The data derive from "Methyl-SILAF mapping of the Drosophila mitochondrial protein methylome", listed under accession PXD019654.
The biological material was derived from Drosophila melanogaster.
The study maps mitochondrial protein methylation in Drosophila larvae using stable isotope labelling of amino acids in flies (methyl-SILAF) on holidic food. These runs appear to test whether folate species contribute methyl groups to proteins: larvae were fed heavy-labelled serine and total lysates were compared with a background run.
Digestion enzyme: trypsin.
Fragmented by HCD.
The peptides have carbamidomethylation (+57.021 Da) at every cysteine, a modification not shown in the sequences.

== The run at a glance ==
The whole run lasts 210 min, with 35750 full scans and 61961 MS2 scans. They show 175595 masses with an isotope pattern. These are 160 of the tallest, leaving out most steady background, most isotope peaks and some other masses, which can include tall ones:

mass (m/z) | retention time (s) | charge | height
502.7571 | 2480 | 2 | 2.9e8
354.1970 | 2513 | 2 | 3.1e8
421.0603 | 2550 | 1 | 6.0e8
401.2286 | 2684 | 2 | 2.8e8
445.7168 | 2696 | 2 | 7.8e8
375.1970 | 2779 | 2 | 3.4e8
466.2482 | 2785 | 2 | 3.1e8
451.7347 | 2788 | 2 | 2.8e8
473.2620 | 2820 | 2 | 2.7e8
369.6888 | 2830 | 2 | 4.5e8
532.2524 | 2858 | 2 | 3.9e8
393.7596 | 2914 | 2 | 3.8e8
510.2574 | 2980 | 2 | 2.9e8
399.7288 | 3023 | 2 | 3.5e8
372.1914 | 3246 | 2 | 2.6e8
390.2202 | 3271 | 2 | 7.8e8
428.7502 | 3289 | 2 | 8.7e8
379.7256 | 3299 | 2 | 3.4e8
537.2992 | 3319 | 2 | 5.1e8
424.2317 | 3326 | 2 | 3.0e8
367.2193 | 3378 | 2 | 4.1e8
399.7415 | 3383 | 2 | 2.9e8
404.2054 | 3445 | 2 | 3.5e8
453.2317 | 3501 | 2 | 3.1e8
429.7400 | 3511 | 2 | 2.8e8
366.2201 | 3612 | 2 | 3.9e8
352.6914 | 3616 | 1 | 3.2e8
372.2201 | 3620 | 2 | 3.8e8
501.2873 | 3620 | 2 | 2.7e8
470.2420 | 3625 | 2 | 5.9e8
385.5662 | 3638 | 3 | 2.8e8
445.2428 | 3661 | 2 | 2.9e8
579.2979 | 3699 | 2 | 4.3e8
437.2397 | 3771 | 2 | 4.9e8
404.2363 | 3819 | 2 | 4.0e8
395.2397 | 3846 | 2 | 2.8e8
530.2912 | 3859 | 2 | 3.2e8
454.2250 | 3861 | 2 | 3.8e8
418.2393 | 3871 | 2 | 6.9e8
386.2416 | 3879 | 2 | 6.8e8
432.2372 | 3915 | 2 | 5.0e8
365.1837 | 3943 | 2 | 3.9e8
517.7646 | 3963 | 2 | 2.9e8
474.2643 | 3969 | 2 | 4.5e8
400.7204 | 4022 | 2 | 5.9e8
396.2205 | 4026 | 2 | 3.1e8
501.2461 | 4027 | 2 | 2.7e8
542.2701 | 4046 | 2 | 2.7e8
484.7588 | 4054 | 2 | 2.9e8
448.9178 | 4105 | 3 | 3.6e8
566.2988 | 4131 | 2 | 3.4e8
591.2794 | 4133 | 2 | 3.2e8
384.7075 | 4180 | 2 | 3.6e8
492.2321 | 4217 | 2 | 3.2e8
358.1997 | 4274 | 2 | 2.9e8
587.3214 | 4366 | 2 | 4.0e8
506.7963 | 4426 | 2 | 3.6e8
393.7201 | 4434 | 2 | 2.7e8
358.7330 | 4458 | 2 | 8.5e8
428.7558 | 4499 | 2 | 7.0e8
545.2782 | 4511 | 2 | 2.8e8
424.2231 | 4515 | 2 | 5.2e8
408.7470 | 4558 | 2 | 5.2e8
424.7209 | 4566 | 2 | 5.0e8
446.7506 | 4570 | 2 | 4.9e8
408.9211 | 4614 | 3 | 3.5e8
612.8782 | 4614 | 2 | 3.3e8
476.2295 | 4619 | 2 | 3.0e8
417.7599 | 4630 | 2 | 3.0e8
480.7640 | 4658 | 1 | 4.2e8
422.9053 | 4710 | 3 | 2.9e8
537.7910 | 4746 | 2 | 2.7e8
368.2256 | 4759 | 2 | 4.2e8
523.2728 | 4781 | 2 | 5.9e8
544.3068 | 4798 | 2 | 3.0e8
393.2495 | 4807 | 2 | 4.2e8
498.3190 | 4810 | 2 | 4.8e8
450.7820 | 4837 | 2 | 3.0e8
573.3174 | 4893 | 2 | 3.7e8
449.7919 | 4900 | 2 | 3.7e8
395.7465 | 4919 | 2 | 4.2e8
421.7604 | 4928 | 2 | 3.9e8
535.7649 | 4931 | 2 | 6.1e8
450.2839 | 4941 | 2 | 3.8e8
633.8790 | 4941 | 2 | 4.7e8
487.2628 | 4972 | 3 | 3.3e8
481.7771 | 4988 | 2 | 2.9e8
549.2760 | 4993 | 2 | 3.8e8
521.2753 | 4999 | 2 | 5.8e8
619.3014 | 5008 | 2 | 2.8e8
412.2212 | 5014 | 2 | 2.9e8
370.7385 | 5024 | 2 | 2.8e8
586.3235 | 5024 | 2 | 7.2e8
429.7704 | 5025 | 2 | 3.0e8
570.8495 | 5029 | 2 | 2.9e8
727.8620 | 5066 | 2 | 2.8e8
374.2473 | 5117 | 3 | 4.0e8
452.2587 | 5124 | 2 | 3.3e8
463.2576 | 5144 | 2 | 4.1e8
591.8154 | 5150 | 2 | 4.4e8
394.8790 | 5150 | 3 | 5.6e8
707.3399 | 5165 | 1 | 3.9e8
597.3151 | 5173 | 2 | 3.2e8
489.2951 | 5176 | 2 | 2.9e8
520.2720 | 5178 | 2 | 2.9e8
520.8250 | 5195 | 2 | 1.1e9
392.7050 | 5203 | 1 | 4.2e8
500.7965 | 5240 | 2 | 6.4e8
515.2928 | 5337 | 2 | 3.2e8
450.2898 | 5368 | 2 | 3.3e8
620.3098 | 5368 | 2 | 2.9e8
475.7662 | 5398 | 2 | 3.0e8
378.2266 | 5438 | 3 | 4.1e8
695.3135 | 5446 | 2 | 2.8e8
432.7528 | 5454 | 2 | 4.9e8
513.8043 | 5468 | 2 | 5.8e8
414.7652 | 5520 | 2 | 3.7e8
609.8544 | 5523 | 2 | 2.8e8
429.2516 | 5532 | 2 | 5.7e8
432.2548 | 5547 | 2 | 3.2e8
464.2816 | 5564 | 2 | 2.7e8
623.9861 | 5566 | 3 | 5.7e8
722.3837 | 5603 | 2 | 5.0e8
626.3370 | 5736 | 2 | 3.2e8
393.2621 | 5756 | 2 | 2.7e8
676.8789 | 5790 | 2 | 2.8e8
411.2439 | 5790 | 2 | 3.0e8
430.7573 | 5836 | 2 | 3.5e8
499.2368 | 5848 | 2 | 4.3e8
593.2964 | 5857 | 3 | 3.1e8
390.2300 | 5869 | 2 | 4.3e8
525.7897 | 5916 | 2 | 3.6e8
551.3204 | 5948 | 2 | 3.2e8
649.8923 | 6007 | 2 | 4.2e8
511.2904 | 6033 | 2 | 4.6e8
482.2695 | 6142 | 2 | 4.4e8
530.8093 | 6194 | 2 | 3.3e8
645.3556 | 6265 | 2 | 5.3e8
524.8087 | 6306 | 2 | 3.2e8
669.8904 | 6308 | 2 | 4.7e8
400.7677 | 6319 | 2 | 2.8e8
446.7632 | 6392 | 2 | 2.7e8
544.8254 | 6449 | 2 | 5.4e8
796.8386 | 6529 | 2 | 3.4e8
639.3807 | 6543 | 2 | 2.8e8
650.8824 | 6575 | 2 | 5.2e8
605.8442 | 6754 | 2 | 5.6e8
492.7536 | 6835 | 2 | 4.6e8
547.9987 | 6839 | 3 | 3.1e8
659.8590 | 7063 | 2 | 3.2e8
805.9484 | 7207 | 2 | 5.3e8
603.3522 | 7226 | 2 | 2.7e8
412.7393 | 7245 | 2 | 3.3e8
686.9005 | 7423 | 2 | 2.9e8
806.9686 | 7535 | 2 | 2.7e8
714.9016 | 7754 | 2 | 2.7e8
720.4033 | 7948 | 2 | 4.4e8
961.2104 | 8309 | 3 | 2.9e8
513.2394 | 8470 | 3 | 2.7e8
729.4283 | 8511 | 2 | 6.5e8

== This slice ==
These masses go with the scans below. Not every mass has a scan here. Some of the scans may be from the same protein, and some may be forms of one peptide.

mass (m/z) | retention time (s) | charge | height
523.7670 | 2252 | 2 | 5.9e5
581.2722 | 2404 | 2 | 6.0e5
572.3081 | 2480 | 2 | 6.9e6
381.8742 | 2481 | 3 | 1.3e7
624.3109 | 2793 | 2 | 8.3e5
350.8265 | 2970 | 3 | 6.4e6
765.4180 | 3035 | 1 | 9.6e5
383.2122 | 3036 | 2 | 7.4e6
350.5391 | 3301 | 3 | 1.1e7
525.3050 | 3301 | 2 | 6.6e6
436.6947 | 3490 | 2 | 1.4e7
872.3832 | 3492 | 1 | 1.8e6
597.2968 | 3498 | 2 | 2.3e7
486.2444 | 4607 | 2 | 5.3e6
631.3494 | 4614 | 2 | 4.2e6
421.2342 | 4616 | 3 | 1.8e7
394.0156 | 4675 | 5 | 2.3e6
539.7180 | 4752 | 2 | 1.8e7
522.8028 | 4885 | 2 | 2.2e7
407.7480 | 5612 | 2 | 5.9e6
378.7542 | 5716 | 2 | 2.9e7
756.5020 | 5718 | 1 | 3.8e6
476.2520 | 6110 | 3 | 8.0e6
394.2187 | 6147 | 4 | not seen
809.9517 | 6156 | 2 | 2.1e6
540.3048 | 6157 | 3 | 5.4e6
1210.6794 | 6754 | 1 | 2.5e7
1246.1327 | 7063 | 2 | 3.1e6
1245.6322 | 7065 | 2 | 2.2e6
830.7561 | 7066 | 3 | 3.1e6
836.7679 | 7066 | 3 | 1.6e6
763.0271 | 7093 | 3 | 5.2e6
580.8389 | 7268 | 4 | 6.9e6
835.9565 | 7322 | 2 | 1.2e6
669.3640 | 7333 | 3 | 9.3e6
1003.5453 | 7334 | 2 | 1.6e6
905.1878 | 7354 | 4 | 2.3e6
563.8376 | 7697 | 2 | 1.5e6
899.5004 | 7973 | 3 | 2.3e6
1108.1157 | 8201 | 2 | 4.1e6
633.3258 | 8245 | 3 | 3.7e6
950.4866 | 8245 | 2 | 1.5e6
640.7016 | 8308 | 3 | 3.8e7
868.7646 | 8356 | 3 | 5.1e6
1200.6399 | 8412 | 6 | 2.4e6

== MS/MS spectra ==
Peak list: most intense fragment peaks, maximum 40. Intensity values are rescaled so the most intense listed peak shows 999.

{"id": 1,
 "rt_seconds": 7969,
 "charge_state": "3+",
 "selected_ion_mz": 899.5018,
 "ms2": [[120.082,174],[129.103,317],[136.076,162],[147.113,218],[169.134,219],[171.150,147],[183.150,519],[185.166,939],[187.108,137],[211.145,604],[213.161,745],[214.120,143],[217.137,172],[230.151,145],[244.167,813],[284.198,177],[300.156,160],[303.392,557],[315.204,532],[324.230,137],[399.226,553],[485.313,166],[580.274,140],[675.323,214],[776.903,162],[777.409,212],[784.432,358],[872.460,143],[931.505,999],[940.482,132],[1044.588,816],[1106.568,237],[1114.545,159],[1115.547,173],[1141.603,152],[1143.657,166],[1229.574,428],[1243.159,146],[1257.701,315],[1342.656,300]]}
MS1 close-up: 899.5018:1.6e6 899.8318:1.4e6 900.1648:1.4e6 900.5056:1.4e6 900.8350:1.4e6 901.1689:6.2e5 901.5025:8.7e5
Putative peptide: LVADIEGVTKDQGLNVLFNNAGIAPK, good, 90%
Protein: LD36273p (sni, Q9W3H4)
Explained peaks: y(1) 147.113, y(2) 244.167, y(3) 315.204, y(5) 485.313, y(8) 784.432, y(9) 931.505, y(10) 1044.588, y(11) 1143.657, y(12) 1257.701, b(2) 213.161, b(3) 284.198, b(4) 399.226, b(15)^2+ 777.409, y(1)-18 129.103, a(2) 185.166, int(NV) 214.120, int(TK) 230.151, int(ADI) 300.156, imm. F 120.082

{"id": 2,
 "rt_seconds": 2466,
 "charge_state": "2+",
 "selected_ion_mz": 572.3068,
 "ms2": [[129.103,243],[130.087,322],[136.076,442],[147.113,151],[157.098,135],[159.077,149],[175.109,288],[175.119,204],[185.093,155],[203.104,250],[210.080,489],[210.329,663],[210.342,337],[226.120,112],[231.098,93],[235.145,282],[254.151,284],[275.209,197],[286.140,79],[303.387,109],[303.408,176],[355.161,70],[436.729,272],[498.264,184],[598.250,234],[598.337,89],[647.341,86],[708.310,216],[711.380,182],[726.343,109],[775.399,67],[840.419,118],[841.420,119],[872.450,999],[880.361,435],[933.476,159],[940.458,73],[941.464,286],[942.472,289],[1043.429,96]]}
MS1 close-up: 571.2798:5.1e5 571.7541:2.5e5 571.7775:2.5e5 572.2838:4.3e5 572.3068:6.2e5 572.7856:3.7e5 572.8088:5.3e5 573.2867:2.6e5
Putative peptide: ASLPQEQDKK, firm, 99%
Protein: LD24657p (DmP29, Q9W0X3)
Explained peaks: y(1) 147.113, y(2) 275.209, y(5) 647.341, y(6) 775.399, y(7) 872.450, y(7)^2+ 436.729, b(2) 159.077, y(1)-18 129.103, y(1)-17 130.087, b(3)-18 254.151, int(PQE) 355.161, int(PQEQD) 598.250, int(PQEQDK) 726.343

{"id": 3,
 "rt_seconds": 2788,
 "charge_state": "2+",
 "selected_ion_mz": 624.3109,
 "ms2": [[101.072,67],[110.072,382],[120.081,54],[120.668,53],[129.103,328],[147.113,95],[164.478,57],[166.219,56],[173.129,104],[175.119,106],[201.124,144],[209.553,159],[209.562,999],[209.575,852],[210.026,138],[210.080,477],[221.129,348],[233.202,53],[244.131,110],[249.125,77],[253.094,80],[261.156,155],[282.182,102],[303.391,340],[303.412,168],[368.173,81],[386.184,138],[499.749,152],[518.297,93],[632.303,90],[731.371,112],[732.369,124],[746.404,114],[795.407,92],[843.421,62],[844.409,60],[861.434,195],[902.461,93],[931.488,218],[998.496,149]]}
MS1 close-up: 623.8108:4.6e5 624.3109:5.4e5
Putative peptide: TFHDLDKENK isolated at M+1, firm, 99%
Protein: Carboxypeptidase (anon-WO02059370.13, Q9VDT5)
Explained peaks: y(1) 147.113, y(2) 261.156, y(4) 518.297, y(6) 746.404, y(7) 861.434, y(8) 998.496, y(8)^2+ 499.749, b(2) 249.125, b(3) 386.184, y(1)-18 129.103, y(2)-17 244.131, y(7)-18 843.421, y(7)-17 844.409, b(3)-18 368.173, a(2) 221.129, imm. H 110.072, imm. F 120.081

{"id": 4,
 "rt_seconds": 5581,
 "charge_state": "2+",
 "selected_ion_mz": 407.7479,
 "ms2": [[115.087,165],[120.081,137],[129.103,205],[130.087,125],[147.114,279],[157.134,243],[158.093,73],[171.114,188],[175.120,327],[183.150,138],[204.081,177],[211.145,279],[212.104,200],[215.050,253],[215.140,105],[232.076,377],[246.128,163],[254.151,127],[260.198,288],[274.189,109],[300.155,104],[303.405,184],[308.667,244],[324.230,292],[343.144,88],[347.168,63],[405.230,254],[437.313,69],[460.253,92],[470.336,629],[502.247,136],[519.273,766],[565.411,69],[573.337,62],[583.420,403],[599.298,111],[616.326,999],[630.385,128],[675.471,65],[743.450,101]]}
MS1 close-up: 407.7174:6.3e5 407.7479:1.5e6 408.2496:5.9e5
Putative peptide: ACLPLLK, firm, 99%
Protein: LD36273p (sni, Q9W3H4)
Explained peaks: y(1) 147.114, y(2) 260.198, y(4) 470.336, y(5) 583.420, y(6) 743.450, b(2) 232.076, y(1)-18 129.103, y(1)-17 130.087, a(2) 204.081, int(LPL) 324.230, int(LPLL) 437.313

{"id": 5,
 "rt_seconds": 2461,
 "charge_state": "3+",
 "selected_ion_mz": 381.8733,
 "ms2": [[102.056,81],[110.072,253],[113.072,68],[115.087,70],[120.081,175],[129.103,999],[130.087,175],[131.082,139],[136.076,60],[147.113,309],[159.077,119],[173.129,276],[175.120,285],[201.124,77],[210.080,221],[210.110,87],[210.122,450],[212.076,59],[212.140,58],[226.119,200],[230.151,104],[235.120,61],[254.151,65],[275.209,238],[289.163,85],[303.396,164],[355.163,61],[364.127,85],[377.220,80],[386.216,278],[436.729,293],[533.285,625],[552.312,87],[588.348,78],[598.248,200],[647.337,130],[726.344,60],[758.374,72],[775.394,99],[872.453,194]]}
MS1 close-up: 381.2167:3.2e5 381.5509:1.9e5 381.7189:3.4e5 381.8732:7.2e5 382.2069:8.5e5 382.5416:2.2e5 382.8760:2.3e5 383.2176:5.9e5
Same neutral mass as scan 2, at another charge and at about the same time. The peaks in common include that scan's b(2), y(1), y(2), y(5), y(6), y(7) and y(7)^2+.
Putative peptide: ASLPQEQDKK, firm, 99%
Protein: LD24657p (DmP29, Q9W0X3)
Explained peaks: y(1) 147.113, y(2) 275.209, y(5) 647.337, y(6) 775.394, y(7) 872.453, y(7)^2+ 436.729, b(2) 159.077, y(1)-18 129.103, y(1)-17 130.087, y(6)-17 758.374, b(3)-18 254.151, a(2) 131.082, int(PQE) 355.163, int(PQEQD) 598.248, int(PQEQDK) 726.344, imm. E 102.056

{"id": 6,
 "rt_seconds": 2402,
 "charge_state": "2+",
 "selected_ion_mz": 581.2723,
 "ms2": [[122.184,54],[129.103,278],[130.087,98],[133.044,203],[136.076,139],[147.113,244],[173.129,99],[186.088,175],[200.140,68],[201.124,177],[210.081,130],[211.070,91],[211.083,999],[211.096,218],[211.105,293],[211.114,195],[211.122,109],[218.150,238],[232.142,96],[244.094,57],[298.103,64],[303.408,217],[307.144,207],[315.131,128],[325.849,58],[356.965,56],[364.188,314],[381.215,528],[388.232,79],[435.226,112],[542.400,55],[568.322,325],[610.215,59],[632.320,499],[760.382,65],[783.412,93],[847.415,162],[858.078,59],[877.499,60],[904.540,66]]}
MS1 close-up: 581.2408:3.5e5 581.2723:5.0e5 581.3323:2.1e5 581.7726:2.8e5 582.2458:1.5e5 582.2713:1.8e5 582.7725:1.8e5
Putative peptide: ANESQPM(+15.99)GVGR, firm, 99%
Protein: LD36273p (sni, Q9W3H4)
Explained peaks: y(2) 232.142, y(4) 388.232, y(6) 632.320, y(7) 760.382, y(8) 847.415, b(2) 186.088, b(3) 315.131, y(6)-64 568.322, y(8)-64 783.412, b(3)-17 298.103

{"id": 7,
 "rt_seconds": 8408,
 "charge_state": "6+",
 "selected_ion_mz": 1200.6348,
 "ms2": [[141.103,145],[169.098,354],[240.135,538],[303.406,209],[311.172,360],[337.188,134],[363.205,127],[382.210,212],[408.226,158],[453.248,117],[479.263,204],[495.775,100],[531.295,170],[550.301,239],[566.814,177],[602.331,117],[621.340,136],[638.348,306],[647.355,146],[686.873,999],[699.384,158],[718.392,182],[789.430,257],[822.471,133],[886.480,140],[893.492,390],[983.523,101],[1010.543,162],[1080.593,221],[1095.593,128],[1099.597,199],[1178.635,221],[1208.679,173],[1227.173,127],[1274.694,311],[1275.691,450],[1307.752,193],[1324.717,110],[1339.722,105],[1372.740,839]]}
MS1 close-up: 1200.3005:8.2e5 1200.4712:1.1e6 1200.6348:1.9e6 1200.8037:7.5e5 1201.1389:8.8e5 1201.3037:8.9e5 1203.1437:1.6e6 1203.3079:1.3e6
Putative peptide: unassigned

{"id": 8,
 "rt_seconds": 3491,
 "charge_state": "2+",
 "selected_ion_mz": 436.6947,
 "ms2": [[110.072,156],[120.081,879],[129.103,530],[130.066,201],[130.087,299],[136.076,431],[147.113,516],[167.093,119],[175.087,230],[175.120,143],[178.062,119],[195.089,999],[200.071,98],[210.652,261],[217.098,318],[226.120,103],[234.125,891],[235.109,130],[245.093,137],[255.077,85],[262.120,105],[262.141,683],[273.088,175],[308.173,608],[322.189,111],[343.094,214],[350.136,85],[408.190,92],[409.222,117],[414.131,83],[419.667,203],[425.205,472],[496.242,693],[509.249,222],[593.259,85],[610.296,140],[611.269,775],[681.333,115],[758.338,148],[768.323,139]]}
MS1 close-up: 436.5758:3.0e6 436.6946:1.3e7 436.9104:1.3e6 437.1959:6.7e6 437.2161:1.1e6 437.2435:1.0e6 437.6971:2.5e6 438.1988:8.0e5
Putative peptide: NFDAYDK, firm, 99%
Protein: LD36273p (sni, Q9W3H4)
Explained peaks: y(1) 147.113, y(2) 262.141, y(3) 425.205, y(4) 496.242, y(5) 611.269, y(6) 758.338, b(2) 262.120, y(1)-18 129.103, y(1)-17 130.087, y(5)-18 593.259, b(2)-17 245.093, a(2) 234.125, int(AY) 235.109, int(DAY) 350.136, imm. F 120.081, imm. Y 136.076

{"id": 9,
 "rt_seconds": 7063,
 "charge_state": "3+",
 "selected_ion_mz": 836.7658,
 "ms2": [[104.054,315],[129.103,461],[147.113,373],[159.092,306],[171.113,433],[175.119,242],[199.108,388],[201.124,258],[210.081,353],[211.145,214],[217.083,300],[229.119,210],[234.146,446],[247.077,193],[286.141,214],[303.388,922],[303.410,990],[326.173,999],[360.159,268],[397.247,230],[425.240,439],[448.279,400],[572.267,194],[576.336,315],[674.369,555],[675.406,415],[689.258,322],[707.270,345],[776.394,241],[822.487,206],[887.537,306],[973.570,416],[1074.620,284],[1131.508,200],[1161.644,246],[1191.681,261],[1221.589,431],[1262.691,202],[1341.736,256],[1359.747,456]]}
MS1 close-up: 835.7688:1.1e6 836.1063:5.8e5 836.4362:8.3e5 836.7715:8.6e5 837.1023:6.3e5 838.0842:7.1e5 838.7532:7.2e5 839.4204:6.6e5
Putative peptide: TDMGGSSAP(+15.99)LDVPTSTGQIVQTISK isolated at M+2, fair, 75% / TDM(+15.99)GGSSAPLDVPTSTGQIVQTISK isolated at M+2, speculative, 15%
Protein: LD36273p (sni, Q9W3H4)
Explained peaks (first sequence): y(1) 147.113, y(2) 234.146, y(4) 448.279, y(5) 576.336, y(6) 675.406, y(9) 973.570, y(10) 1074.620, y(11) 1161.644, y(12) 1262.691, y(13) 1359.747, b(2) 217.083, b(8) 707.270, y(1)-18 129.103, y(13)-18 1341.736, b(8)-18 689.258, int(PTS) 286.141, int(LDVP) 425.240, int(PTSTGQ) 572.267, imm. M 104.054

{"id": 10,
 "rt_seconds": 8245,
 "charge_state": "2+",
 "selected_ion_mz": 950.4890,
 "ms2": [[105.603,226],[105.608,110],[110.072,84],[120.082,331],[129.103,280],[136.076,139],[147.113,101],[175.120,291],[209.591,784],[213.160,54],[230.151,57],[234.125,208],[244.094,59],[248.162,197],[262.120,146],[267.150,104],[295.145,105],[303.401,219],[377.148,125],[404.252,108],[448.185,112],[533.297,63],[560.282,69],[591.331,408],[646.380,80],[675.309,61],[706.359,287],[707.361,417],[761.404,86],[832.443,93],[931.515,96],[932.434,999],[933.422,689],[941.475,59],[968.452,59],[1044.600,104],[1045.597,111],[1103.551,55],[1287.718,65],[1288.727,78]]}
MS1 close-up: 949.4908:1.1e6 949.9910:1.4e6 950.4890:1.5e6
Putative peptide: NFDAYDKLVADIEGVTK isolated at M+2, firm, 99%
Protein: LD36273p (sni, Q9W3H4)
Explained peaks: y(1) 147.113, y(2) 248.162, y(4) 404.252, y(5) 533.297, y(6) 646.380, y(7) 761.404, y(8) 832.443, y(9) 931.515, y(10) 1044.600, y(12) 1287.718, b(2) 262.120, b(3) 377.148, b(4) 448.185, y(1)-18 129.103, y(2)-18 230.151, b(10)-18^2+ 560.282, a(2) 234.125, imm. F 120.082, imm. Y 136.076, y(10) isotope 1045.597, y(12) isotope 1288.727

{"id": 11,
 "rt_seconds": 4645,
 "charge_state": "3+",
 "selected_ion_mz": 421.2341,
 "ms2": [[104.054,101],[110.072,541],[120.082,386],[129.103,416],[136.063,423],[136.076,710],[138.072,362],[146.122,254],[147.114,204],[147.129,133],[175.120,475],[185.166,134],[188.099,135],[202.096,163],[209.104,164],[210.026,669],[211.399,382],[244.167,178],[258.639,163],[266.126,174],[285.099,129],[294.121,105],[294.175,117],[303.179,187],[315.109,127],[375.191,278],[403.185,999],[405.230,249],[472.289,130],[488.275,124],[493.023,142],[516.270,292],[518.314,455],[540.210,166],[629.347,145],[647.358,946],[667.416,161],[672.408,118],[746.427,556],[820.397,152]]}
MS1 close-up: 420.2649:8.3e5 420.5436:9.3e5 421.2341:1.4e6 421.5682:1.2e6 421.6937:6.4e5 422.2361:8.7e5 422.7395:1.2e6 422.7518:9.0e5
Putative peptide: HAGHLVEIMVR, firm, 99%
Protein: Carboxypeptidase (anon-WO02059370.13, Q9VDT5)
Explained peaks: y(1) 175.120, y(3) 405.230, y(4) 518.314, y(5) 647.358, y(6) 746.427, b(2) 209.104, b(3) 266.126, b(4) 403.185, b(4)^2+ 202.096, b(5) 516.270, b(5)^2+ 258.639, y(5)-18 629.347, a(4) 375.191, a(5) 488.275, imm. M 104.054, imm. H 110.072

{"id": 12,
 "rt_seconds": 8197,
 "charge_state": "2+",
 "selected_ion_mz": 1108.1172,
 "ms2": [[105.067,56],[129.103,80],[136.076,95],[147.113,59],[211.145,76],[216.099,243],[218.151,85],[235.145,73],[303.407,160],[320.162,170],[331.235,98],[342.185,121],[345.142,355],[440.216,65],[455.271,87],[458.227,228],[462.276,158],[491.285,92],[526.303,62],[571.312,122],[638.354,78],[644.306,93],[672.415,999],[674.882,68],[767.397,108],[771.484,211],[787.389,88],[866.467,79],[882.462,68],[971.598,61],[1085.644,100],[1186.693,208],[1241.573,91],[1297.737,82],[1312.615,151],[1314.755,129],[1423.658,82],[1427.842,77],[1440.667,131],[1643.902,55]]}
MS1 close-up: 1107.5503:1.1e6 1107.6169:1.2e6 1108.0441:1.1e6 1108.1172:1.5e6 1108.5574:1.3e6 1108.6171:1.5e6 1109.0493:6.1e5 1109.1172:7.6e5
Putative peptide: SQELLDTLQTNTVVPIMLAK isolated at M+1, firm, 99%
Protein: LD36273p (sni, Q9W3H4)
Explained peaks: y(1) 147.113, y(2) 218.151, y(3) 331.235, y(4) 462.276, y(6) 672.415, y(7) 771.484, y(9) 971.598, y(10) 1085.644, y(11) 1186.693, y(12) 1314.755, y(13) 1427.842, y(15) 1643.902, b(2) 216.099, b(3) 345.142, b(4) 458.227, b(5) 571.312, b(7) 787.389, y(1)-18 129.103, y(12)-17 1297.737, b(4)-18 440.216, b(8)-18 882.462, int(PI) 211.145, int(PIM) 342.185, int(PIML) 455.271

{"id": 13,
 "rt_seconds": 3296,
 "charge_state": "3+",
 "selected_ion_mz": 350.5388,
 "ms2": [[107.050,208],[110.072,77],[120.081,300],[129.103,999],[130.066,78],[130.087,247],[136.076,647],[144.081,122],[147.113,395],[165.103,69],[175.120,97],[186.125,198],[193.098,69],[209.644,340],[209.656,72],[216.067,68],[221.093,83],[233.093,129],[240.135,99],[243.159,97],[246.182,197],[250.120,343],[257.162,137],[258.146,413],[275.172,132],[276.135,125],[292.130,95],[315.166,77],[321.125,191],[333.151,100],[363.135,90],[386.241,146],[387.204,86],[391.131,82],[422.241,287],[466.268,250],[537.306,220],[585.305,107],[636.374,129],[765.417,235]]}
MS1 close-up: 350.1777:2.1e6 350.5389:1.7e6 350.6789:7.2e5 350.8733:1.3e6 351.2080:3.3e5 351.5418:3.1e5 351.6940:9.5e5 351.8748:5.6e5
Putative peptide: VGKEVAGYVK, firm, 99%
Protein: Carboxypeptidase (anon-WO02059370.13, Q9VDT5)
Explained peaks: y(1) 147.113, y(2) 246.182, y(4) 466.268, y(5) 537.306, y(6) 636.374, y(7) 765.417, y(1)-17 130.087, a(2) 129.103, int(GK) 186.125, int(GY-28) 193.098, int(GY) 221.093, int(KE-18) 240.135, int(KE) 258.146, int(AGY) 292.130, int(GKE) 315.166, imm. Y 136.076

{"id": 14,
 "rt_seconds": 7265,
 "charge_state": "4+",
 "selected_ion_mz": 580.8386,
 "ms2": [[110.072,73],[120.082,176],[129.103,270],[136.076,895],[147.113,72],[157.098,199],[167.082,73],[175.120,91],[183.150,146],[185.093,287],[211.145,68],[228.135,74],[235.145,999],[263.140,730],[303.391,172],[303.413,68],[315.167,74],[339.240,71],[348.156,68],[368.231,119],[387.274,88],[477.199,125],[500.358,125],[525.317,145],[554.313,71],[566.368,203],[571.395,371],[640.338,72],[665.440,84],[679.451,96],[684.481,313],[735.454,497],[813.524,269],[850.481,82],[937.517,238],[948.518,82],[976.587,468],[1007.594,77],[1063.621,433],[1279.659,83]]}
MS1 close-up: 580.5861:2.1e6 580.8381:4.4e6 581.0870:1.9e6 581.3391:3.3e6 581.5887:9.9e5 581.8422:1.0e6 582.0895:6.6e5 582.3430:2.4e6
Putative peptide: VYVPLKGVAIGN(+0.98)GLSDPLHQLK isolated at M+1, good, 90%
Protein: Carboxypeptidase (anon-WO02059370.13, Q9VDT5)
Explained peaks: y(1) 147.113, y(4) 525.317, y(6) 735.454, y(6)^2+ 368.231, y(7) 850.481, y(8) 937.517, y(10)^2+ 554.313, y(12) 1279.659, y(12)^2+ 640.338, b(2) 263.140, y(1)-18 129.103, a(2) 235.145, int(GV) 157.098, int(PL-28) 183.150, int(PL) 211.145, int(GVA) 228.135, int(PLK) 339.240, int(PLKGVA) 566.368, imm. H 110.072, imm. Y 136.076

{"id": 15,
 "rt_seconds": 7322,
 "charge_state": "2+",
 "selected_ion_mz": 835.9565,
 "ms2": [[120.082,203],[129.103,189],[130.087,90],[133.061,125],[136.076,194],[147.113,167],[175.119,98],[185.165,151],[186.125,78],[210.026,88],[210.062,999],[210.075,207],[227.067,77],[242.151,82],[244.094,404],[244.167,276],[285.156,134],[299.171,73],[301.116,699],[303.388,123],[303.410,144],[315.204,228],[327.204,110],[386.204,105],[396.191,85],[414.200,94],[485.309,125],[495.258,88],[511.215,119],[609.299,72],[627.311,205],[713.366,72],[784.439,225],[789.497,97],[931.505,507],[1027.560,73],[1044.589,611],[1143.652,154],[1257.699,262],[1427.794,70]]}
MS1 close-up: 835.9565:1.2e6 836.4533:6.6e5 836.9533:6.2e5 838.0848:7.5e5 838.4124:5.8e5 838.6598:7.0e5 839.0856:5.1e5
Relative to scan 1, this peptide measures about 1025.59 Da lighter. The peaks in common include scan 1's y(2), y(3), y(5), y(8), y(9), y(10), y(11) and y(12).
Putative peptide: DQGLNVLFNNAGIAPK, good, 90%
Protein: LD36273p (sni, Q9W3H4)
Explained peaks: y(1) 147.113, y(2) 244.167, y(3) 315.204, y(5) 485.309, y(8) 784.439, y(9) 931.505, y(10) 1044.589, y(11) 1143.652, y(12) 1257.699, y(14) 1427.794, b(2) 244.094, b(3) 301.116, b(4) 414.200, b(6) 627.311, y(1)-18 129.103, y(1)-17 130.087, y(10)-17 1027.560, b(2)-17 227.067, b(4)-18 396.191, b(5)-17 511.215, b(6)-18 609.299, a(4) 386.204, int(AGI) 242.151, int(GLN) 285.156, int(QGL) 299.171, int(LNV) 327.204, imm. F 120.082

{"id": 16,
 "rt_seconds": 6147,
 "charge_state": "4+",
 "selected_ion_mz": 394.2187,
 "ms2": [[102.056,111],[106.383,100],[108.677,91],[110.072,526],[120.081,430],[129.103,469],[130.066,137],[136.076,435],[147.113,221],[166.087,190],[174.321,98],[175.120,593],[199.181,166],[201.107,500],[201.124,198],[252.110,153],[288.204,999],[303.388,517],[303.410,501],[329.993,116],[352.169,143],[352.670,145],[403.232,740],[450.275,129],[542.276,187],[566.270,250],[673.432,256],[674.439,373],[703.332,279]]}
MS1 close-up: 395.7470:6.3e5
Putative peptide: NHSNIHILEIDLR, firm, 99%
Protein: LD36273p (sni, Q9W3H4)
Explained peaks: y(1) 175.120, y(2) 288.204, y(3) 403.232, b(2) 252.110, b(5) 566.270, b(6) 703.332, b(6)^2+ 352.169, imm. E 102.056, imm. H 110.072

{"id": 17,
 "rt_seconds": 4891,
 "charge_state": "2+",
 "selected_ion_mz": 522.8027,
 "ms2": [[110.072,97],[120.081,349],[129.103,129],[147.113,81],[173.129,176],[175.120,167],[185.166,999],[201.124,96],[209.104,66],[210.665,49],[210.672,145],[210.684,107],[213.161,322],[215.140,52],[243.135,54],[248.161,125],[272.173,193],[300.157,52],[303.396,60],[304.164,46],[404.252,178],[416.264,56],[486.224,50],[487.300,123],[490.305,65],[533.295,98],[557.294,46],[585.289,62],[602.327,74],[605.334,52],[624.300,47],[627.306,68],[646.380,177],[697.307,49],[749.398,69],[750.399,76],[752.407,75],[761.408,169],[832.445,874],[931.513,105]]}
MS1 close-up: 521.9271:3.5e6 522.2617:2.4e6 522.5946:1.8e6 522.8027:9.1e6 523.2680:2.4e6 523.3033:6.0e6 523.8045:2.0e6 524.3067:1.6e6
Putative peptide: LVADIEGVTK, firm, 99%
Protein: LD36273p (sni, Q9W3H4)
Explained peaks: y(1) 147.113, y(2) 248.161, y(4) 404.252, y(5) 533.295, y(6) 646.380, y(7) 761.408, y(8) 832.445, y(9) 931.513, b(2) 213.161, y(1)-18 129.103, a(2) 185.166, int(VT-28) 173.129, int(VT) 201.124, int(IE-28) 215.140, int(IE) 243.135, int(ADI) 300.157

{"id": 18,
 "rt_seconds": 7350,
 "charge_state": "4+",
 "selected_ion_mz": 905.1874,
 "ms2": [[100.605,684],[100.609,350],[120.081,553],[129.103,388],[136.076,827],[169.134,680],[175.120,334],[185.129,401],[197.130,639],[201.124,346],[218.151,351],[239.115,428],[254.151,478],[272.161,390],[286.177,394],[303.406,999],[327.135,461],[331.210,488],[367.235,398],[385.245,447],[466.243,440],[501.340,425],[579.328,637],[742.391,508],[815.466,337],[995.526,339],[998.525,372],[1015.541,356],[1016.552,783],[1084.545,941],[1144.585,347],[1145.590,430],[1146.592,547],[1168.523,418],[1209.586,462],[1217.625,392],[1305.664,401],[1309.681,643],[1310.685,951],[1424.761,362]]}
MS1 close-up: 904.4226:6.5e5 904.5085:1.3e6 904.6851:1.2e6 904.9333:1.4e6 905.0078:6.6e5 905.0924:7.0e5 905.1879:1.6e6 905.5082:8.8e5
Putative peptide: THNLIYIDNPVGTGFSFTENDAGYATNEKDVGR isolated at M+2, good, 90%
Protein: Carboxypeptidase (anon-WO02059370.13, Q9VDT5)
Explained peaks: y(1) 175.120, y(3) 331.210, y(11) 1209.586, b(2) 239.115, b(4) 466.243, b(5) 579.328, b(6) 742.391, b(9) 1084.545, int(PVG) 254.151, imm. F 120.081, imm. Y 136.076

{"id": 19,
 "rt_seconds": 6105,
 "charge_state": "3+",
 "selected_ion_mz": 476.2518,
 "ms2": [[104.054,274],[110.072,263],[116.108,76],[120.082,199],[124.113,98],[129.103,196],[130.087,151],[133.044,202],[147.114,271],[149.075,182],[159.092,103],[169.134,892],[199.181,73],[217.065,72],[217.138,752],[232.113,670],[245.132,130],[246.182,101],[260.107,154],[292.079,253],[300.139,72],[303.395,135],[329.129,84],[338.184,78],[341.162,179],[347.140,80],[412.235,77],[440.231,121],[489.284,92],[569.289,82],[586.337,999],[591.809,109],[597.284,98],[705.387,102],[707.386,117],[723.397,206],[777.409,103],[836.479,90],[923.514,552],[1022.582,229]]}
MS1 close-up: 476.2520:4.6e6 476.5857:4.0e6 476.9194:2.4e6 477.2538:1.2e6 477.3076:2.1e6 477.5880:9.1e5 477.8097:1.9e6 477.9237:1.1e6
Putative peptide: IMCVSLHPGWVK, firm, 99%
Protein: LD36273p (sni, Q9W3H4)
Explained peaks: y(1) 147.114, y(2) 246.182, y(4) 489.284, y(5) 586.337, y(6) 723.397, y(7) 836.479, y(8) 923.514, y(9) 1022.582, y(10)^2+ 591.809, b(2) 245.132, y(1)-18 129.103, y(1)-17 130.087, a(2) 217.138, int(CV-28) 232.113, int(CV) 260.107, int(MC) 292.079, int(CVS-18) 329.129, int(SLH) 338.184, int(PGW) 341.162, int(CVS) 347.140, int(PGWV) 440.231, imm. M 104.054, imm. H 110.072, imm. C(cam) 133.044, imm. W 159.092

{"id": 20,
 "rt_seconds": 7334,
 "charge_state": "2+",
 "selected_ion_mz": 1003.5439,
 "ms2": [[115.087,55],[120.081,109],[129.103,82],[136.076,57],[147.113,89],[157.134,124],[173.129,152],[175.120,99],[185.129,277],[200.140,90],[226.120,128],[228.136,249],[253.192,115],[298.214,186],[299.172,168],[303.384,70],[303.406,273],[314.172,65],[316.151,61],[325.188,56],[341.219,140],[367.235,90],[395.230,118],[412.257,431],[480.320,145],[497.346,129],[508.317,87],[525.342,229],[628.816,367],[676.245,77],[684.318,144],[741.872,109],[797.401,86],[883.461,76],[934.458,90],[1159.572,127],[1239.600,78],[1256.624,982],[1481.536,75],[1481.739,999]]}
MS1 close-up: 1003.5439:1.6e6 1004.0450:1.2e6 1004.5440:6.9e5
Putative peptide: ALLNLPQPPQHLFTTCR, firm, 99%
Protein: LD36273p (sni, Q9W3H4)
Explained peaks: y(1) 175.120, y(5) 684.318, y(6) 797.401, y(7) 934.458, y(9) 1159.572, y(10) 1256.624, y(10)^2+ 628.816, y(12) 1481.739, b(2) 185.129, b(3) 298.214, b(4) 412.257, b(5) 525.342, y(10)-17 1239.600, b(4)-17 395.230, b(5)-17 508.317, a(2) 157.134, a(5) 497.346, int(LN-28) 200.140, int(PQ) 226.120, int(LN) 228.136, int(NLP) 325.188, int(LLN) 341.219, imm. F 120.081

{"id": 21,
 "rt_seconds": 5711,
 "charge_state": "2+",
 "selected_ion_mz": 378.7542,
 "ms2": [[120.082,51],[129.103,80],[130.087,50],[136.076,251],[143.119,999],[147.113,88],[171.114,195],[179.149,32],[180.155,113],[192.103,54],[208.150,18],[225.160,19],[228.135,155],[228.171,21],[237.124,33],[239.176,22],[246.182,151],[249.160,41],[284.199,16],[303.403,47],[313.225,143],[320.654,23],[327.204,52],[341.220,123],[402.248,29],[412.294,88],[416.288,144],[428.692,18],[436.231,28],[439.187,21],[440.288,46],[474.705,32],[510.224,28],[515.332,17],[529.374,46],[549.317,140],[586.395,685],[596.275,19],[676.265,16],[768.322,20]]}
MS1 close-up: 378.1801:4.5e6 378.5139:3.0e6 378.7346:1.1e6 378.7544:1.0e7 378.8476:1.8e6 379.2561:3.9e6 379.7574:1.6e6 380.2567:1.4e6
Putative peptide: GLGLGLVK, firm, 99%
Protein: LD36273p (sni, Q9W3H4)
Explained peaks: y(1) 147.113, y(2) 246.182, y(4) 416.288, y(5) 529.374, y(6) 586.395, b(2) 171.114, b(3) 228.135, b(4) 341.220, y(1)-18 129.103, y(1)-17 130.087, y(2)-18 228.171, a(2) 143.119, a(4) 313.225, int(LGL) 284.199

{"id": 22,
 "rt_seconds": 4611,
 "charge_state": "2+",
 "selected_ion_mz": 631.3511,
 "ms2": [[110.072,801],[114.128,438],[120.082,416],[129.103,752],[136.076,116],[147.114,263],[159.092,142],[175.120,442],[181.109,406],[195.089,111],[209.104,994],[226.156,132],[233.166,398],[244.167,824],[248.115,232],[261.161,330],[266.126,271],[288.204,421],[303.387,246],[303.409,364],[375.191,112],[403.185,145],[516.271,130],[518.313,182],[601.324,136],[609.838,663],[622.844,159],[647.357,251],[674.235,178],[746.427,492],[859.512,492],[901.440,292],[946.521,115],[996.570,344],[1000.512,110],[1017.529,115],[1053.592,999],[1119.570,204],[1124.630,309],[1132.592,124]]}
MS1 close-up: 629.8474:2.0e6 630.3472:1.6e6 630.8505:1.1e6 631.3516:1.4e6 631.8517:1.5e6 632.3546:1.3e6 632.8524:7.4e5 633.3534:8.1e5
The same neutral mass as scan 11, in a different charge state. Shared peaks include that scan's b(2), b(3), b(4), b(5), y(1), y(4), y(5) and y(6).
Putative peptide: HAGHLVEIMVR, firm, 99%
Protein: Carboxypeptidase (anon-WO02059370.13, Q9VDT5)
Explained peaks: y(1) 175.120, y(4) 518.313, y(5) 647.357, y(6) 746.427, y(7) 859.512, y(8) 996.570, y(9) 1053.592, y(10) 1124.630, b(2) 209.104, b(3) 266.126, b(4) 403.185, b(5) 516.271, b(3)-18 248.115, a(2) 181.109, a(4) 375.191, int(GH) 195.089, imm. H 110.072

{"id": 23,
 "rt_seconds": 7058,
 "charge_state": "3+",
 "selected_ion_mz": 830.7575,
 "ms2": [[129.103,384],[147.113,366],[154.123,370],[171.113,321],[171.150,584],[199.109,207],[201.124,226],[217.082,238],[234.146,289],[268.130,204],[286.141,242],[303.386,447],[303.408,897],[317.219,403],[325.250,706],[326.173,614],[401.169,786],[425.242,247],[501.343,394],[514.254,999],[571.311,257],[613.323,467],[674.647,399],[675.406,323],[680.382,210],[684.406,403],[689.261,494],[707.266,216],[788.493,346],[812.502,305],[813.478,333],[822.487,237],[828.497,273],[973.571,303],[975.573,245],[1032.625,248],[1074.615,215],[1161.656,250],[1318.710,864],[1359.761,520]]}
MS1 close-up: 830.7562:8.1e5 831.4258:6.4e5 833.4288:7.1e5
Putative peptide: TDMGGSSAPLDVPTSTGQIVQTISK, good, 90%
Protein: LD36273p (sni, Q9W3H4)
Explained peaks: y(1) 147.113, y(2) 234.146, y(6) 675.406, y(7) 788.493, y(9) 973.571, y(10) 1074.615, y(11) 1161.656, y(13) 1359.761, y(13)^2+ 680.382, b(2) 217.082, b(8) 707.266, y(1)-18 129.103, b(8)-18 689.261, int(PTS-18) 268.130, int(PTS) 286.141, int(PLD) 326.173, int(PLDV) 425.242

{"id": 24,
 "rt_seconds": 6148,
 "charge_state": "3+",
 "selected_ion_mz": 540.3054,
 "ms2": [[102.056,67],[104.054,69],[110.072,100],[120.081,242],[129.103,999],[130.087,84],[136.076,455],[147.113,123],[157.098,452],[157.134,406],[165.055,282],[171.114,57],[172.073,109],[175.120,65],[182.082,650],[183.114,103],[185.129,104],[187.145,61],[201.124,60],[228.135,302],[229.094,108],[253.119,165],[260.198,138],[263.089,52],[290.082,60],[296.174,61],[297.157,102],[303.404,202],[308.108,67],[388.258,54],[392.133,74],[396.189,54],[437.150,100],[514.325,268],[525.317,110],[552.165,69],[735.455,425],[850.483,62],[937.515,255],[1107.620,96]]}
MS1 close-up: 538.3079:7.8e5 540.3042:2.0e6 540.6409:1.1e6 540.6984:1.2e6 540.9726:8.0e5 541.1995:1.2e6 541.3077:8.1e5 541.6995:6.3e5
Putative peptide: GVAIGNGLSDPLHQLK, firm, 99%
Protein: Carboxypeptidase (anon-WO02059370.13, Q9VDT5)
Explained peaks: y(1) 147.113, y(2) 260.198, y(3) 388.258, y(4) 525.317, y(6) 735.455, y(7) 850.483, y(8) 937.515, y(10) 1107.620, b(2) 157.098, b(3) 228.135, y(1)-17 130.087, a(2) 129.103, int(AI-28) 157.134, int(VA) 171.114, int(GN) 172.073, int(LS-18) 183.114, int(AI) 185.129, int(LS) 201.124, int(GNG) 229.094, imm. H 110.072

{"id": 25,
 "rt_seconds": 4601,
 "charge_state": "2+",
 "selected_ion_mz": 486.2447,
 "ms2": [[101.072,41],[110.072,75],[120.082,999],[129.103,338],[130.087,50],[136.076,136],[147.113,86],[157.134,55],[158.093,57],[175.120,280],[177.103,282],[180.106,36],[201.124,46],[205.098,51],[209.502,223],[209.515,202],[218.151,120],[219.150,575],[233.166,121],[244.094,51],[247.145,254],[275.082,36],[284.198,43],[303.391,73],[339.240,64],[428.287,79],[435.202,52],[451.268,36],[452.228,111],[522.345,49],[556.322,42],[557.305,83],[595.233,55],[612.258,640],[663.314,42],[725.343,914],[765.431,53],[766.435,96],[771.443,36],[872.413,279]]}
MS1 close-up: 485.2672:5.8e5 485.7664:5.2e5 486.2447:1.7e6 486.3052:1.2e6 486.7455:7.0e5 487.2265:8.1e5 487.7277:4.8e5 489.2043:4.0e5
Putative peptide: VFICNYR, firm, 99%
Protein: LD24657p (DmP29, Q9W0X3)
Explained peaks: y(1) 175.120, y(3) 452.228, y(4) 612.258, y(5) 725.343, y(6) 872.413, b(2) 247.145, y(1)-17 158.093, y(3)-17 435.202, y(4)-17 595.233, a(2) 219.150, int(CN) 275.082, imm. F 120.082, imm. Y 136.076

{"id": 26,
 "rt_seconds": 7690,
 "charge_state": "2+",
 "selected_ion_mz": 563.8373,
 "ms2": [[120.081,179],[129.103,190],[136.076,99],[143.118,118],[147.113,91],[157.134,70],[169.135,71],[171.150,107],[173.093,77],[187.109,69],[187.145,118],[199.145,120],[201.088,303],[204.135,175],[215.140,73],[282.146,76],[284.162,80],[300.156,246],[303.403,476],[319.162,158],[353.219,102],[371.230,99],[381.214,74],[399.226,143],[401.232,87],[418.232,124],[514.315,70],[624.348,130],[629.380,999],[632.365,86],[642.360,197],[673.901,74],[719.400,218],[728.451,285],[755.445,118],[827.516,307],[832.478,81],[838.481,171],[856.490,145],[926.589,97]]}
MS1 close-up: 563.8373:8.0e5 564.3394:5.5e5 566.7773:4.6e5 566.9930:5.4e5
Putative peptide: EAVVVPFRIP, good, 90%
Protein: Ragulator complex protein LAMTOR1 (Lamtor1, Q9VW73)
Explained peaks: y(5) 629.380, y(6) 728.451, y(7) 827.516, y(8) 926.589, b(2) 201.088, b(3) 300.156, b(4) 399.226, y(4)-18 514.315, b(3)-18 282.146, b(4)-18 381.214, a(2) 173.093, a(4) 371.230, int(VV-28) 171.150, int(VV) 199.145, int(PFR) 401.232, imm. F 120.081
Further peaks fit a co-eluting peptide: LRDGVTLTLSTLVDGK, charge 3, m/z 563.33; its peaks: y(1) 147.113, y(2) 204.135, y(3) 319.162, y(4) 418.232, y(6) 632.365, b(6) 642.360, y(7) 719.400, b(7) 755.445, y(8) 832.478, b(8) 856.490

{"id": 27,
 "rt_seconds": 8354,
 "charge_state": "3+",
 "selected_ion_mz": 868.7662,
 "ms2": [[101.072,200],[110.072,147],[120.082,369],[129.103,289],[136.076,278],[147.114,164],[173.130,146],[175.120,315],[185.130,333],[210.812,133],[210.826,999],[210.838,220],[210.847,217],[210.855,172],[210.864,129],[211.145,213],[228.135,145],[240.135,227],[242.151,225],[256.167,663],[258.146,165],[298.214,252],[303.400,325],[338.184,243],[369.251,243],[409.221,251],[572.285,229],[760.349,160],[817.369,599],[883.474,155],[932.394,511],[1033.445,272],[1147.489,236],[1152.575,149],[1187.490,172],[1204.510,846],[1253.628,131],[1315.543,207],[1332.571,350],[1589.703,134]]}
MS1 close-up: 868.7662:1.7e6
Putative peptide: AAIINMSSILGSIQGNTDGGMYAYR isolated at M+1, firm, 99%
Protein: LD36273p (sni, Q9W3H4)
Explained peaks: y(1) 175.120, y(2) 338.184, y(3) 409.221, y(4) 572.285, y(6) 760.349, y(7) 817.369, y(8) 932.394, y(9) 1033.445, y(10) 1147.489, y(11) 1204.510, y(12) 1332.571, y(15) 1589.703, b(3) 256.167, b(4) 369.251, y(11)-17 1187.490, y(12)-17 1315.543, b(9)-18 883.474, int(AI) 185.130, int(IN) 228.135, int(LGS-18) 240.135, int(IQ) 242.151, int(LGS) 258.146, int(AII) 298.214, imm. Q 101.072, imm. Y 136.076

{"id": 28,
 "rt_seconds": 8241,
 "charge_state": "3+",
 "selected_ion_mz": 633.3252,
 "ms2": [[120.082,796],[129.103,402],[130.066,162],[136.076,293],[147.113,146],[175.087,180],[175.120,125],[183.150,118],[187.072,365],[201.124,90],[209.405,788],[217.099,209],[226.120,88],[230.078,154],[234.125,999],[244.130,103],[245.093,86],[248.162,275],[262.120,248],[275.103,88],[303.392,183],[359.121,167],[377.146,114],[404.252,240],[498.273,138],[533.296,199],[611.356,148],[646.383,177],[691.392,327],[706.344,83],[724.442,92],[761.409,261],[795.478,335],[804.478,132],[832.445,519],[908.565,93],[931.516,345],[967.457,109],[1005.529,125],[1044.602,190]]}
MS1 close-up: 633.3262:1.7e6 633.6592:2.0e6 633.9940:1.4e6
Against scan 17, the neutral mass is about 853.36 Da heavier. The peaks in common include scan 17's y(1), y(2), y(4), y(5), y(6), y(7), y(8) and y(9).
Putative peptide: NFDAYDKLVADIEGVTK, firm, 99%
Protein: LD36273p (sni, Q9W3H4)
Explained peaks: y(1) 147.113, y(2) 248.162, y(4) 404.252, y(5) 533.296, y(6) 646.383, y(7) 761.409, y(8) 832.445, y(9) 931.516, y(10) 1044.602, b(2) 262.120, b(3) 377.146, b(8) 967.457, y(1)-18 129.103, b(2)-17 245.093, a(2) 234.125, int(DA) 187.072, int(VT) 201.124, int(DK) 244.130, imm. F 120.082, imm. Y 136.076

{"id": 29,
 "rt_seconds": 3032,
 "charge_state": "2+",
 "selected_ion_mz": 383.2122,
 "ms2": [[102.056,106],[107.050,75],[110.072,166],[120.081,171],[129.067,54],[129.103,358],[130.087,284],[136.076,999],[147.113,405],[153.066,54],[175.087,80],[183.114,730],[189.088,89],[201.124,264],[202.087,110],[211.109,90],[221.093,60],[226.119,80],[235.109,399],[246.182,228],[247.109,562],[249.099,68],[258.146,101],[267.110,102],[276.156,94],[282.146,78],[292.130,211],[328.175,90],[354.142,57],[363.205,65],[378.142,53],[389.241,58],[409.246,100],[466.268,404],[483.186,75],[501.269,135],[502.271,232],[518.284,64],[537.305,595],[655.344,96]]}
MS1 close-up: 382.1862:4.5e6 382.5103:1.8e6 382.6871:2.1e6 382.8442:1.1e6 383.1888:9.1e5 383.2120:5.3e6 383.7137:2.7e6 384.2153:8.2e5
Against scan 13, the neutral mass is about 284.18 Da lighter. Shared peaks include that scan's y(1), y(2), y(4) and y(5).
Putative peptide: EVAGYVK, firm, 99%
Protein: Carboxypeptidase (anon-WO02059370.13, Q9VDT5)
Explained peaks: y(1) 147.113, y(2) 246.182, y(3) 409.246, y(4) 466.268, y(5) 537.305, y(1)-18 129.103, y(1)-17 130.087, b(2)-18 211.109, b(3)-18 282.146, a(1) 102.056, a(2) 201.124, int(AG) 129.067, int(GY) 221.093, int(AGY) 292.130, imm. Y 136.076

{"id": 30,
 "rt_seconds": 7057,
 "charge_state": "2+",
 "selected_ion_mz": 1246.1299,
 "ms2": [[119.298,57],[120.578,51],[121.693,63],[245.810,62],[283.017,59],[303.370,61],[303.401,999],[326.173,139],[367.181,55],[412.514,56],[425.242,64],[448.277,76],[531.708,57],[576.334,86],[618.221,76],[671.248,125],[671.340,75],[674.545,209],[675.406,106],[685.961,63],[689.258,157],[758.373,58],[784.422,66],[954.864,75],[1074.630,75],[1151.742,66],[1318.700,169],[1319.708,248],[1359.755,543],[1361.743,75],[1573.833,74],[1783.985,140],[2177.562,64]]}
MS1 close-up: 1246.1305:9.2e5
Putative peptide: TDMGGSSAPLDVPTSTGQIVQTISK isolated at M+1, good, 90%
Protein: LD36273p (sni, Q9W3H4)
Explained peaks: y(4) 448.277, y(5) 576.334, y(6) 675.406, y(10) 1074.630, y(13) 1359.755, y(15) 1573.833, y(17) 1783.985, b(7)-18 618.221, b(8)-18 689.258, int(PLD) 326.173, int(PLDV) 425.242

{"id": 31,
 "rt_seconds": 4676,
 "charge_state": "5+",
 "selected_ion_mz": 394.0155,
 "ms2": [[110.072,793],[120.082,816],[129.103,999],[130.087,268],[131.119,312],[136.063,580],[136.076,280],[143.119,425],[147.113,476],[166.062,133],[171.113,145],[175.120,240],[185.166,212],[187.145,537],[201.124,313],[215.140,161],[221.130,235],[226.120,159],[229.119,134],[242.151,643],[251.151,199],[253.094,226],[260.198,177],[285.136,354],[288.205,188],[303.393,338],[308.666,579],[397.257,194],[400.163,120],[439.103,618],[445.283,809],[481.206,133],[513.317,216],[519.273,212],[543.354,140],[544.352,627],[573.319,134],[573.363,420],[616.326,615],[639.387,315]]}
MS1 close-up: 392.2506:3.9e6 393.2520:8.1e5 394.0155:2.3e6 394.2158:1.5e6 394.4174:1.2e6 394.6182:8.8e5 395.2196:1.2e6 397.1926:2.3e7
Putative peptide: TFHDLDKENKVELHLK, fair, 80%
Protein: Carboxypeptidase (anon-WO02059370.13, Q9VDT5), if the peptide is right
Explained peaks: y(1) 147.113, y(2) 260.198, y(3) 397.257, y(5) 639.387, y(14)^3+ 573.319, y(1)-18 129.103, y(1)-17 130.087, a(2) 221.130, int(FHD) 400.163, int(HDLD) 481.206, imm. H 110.072, imm. F 120.082

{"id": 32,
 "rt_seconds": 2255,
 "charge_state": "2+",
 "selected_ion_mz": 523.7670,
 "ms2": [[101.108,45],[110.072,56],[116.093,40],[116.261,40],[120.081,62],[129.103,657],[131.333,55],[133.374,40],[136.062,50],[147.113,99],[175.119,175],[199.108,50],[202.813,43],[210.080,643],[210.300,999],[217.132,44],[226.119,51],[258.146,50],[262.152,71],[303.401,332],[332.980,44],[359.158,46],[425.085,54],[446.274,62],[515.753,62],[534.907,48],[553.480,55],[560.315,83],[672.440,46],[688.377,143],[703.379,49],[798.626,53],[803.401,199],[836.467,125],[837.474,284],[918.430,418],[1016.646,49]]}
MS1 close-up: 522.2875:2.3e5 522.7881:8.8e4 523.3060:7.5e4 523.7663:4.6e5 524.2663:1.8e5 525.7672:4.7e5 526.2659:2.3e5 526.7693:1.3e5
Putative peptide: KDDQNALSR, firm, 99%
Protein: Ragulator complex protein LAMTOR1 (Lamtor1, Q9VW73)
Explained peaks: y(1) 175.119, y(2) 262.152, y(4) 446.274, y(5) 560.315, y(6) 688.377, y(7) 803.401, y(8) 918.430, b(3) 359.158, b(2)-18 226.119, a(1) 101.108

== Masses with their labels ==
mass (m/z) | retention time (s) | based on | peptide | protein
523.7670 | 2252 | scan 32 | KDDQNALSR | Lamtor1
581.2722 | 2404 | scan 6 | ANESQPM(+15.99)GVGR | sni
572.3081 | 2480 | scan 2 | ASLPQEQDKK | DmP29
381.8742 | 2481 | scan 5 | ASLPQEQDKK | DmP29
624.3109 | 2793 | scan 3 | TFHDLDKENK isolated at M+1 | Carboxypeptidase (Q9VDT5)
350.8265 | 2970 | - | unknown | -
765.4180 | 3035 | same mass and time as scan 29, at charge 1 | EVAGYVK | Carboxypeptidase (Q9VDT5)
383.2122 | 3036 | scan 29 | EVAGYVK | Carboxypeptidase (Q9VDT5)
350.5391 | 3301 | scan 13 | VGKEVAGYVK | Carboxypeptidase (Q9VDT5)
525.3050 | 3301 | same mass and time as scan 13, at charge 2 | VGKEVAGYVK | Carboxypeptidase (Q9VDT5)
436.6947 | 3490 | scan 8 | NFDAYDK | sni
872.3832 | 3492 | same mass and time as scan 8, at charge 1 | NFDAYDK | sni
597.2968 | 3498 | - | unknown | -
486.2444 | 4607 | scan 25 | VFICNYR | DmP29
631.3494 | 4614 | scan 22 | HAGHLVEIMVR | Carboxypeptidase (Q9VDT5)
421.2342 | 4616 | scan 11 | HAGHLVEIMVR | Carboxypeptidase (Q9VDT5)
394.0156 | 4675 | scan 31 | TFHDLDKENKVELHLK (uncertain) | Carboxypeptidase (Q9VDT5), if the peptide is right
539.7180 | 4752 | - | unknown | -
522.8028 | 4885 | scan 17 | LVADIEGVTK | sni
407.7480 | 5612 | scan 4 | ACLPLLK | sni
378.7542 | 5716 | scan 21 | GLGLGLVK | sni
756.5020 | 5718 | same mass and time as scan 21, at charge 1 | GLGLGLVK | sni
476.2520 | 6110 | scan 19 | IMCVSLHPGWVK | sni
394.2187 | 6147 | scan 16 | NHSNIHILEIDLR | sni
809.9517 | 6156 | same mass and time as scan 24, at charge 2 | GVAIGNGLSDPLHQLK | Carboxypeptidase (Q9VDT5)
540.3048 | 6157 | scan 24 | GVAIGNGLSDPLHQLK | Carboxypeptidase (Q9VDT5)
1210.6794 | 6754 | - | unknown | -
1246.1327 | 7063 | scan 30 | TDMGGSSAPLDVPTSTGQIVQTISK isolated at M+1 | sni
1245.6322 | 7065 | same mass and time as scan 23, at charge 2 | TDMGGSSAPLDVPTSTGQIVQTISK | sni
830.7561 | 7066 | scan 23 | TDMGGSSAPLDVPTSTGQIVQTISK | sni
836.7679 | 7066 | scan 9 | TDMGGSSAP(+15.99)LDVPTSTGQIVQTISK isolated at M+2 (site uncertain) | sni
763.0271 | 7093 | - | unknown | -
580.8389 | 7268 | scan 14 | VYVPLKGVAIGN(+0.98)GLSDPLHQLK isolated at M+1 | Carboxypeptidase (Q9VDT5)
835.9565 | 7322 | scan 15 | DQGLNVLFNNAGIAPK | sni
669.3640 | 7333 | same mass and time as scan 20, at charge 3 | ALLNLPQPPQHLFTTCR | sni
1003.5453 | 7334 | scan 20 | ALLNLPQPPQHLFTTCR | sni
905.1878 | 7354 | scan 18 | THNLIYIDNPVGTGFSFTENDAGYATNEKDVGR isolated at M+2 | Carboxypeptidase (Q9VDT5)
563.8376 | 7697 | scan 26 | EAVVVPFRIP | Lamtor1
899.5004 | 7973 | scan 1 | LVADIEGVTKDQGLNVLFNNAGIAPK | sni
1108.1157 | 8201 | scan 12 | SQELLDTLQTNTVVPIMLAK isolated at M+1 | sni
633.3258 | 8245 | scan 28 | NFDAYDKLVADIEGVTK | sni
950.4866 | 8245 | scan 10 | NFDAYDKLVADIEGVTK isolated at M+2 | sni
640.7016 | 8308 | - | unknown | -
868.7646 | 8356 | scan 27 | AAIINMSSILGSIQGNTDGGMYAYR isolated at M+1 | sni
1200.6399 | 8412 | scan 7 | unknown | -

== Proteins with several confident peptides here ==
- Scans 1, 4, 6, 8, 9, 10, 12, 15, 16, 17, 19, 20, 21, 23, 27, 28 and 30: 14 peptides of LD36273p (sni, Q9W3H4). These scans cover residues 12-36, 50-95, 104-130, 135-170 and 192-228 of its 247 residues.
- Scans 2, 5 and 25: 2 peptides of LD24657p (DmP29, Q9W0X3). These scans cover residues 48-57 and 226-232 of its 263 residues.
- Scans 3, 11, 13, 14, 18, 22, 24 and 29: 7 peptides of Carboxypeptidase (anon-WO02059370.13, Q9VDT5). These scans cover residues 158-190, 241-262, 360-369 and 436-456 of its 482 residues. Scan 31 may belong here too.
- Scans 26 and 32: 2 peptides of Ragulator complex protein LAMTOR1 (Lamtor1, Q9VW73). These scans cover residues 67-75 and 171-180 of its 180 residues.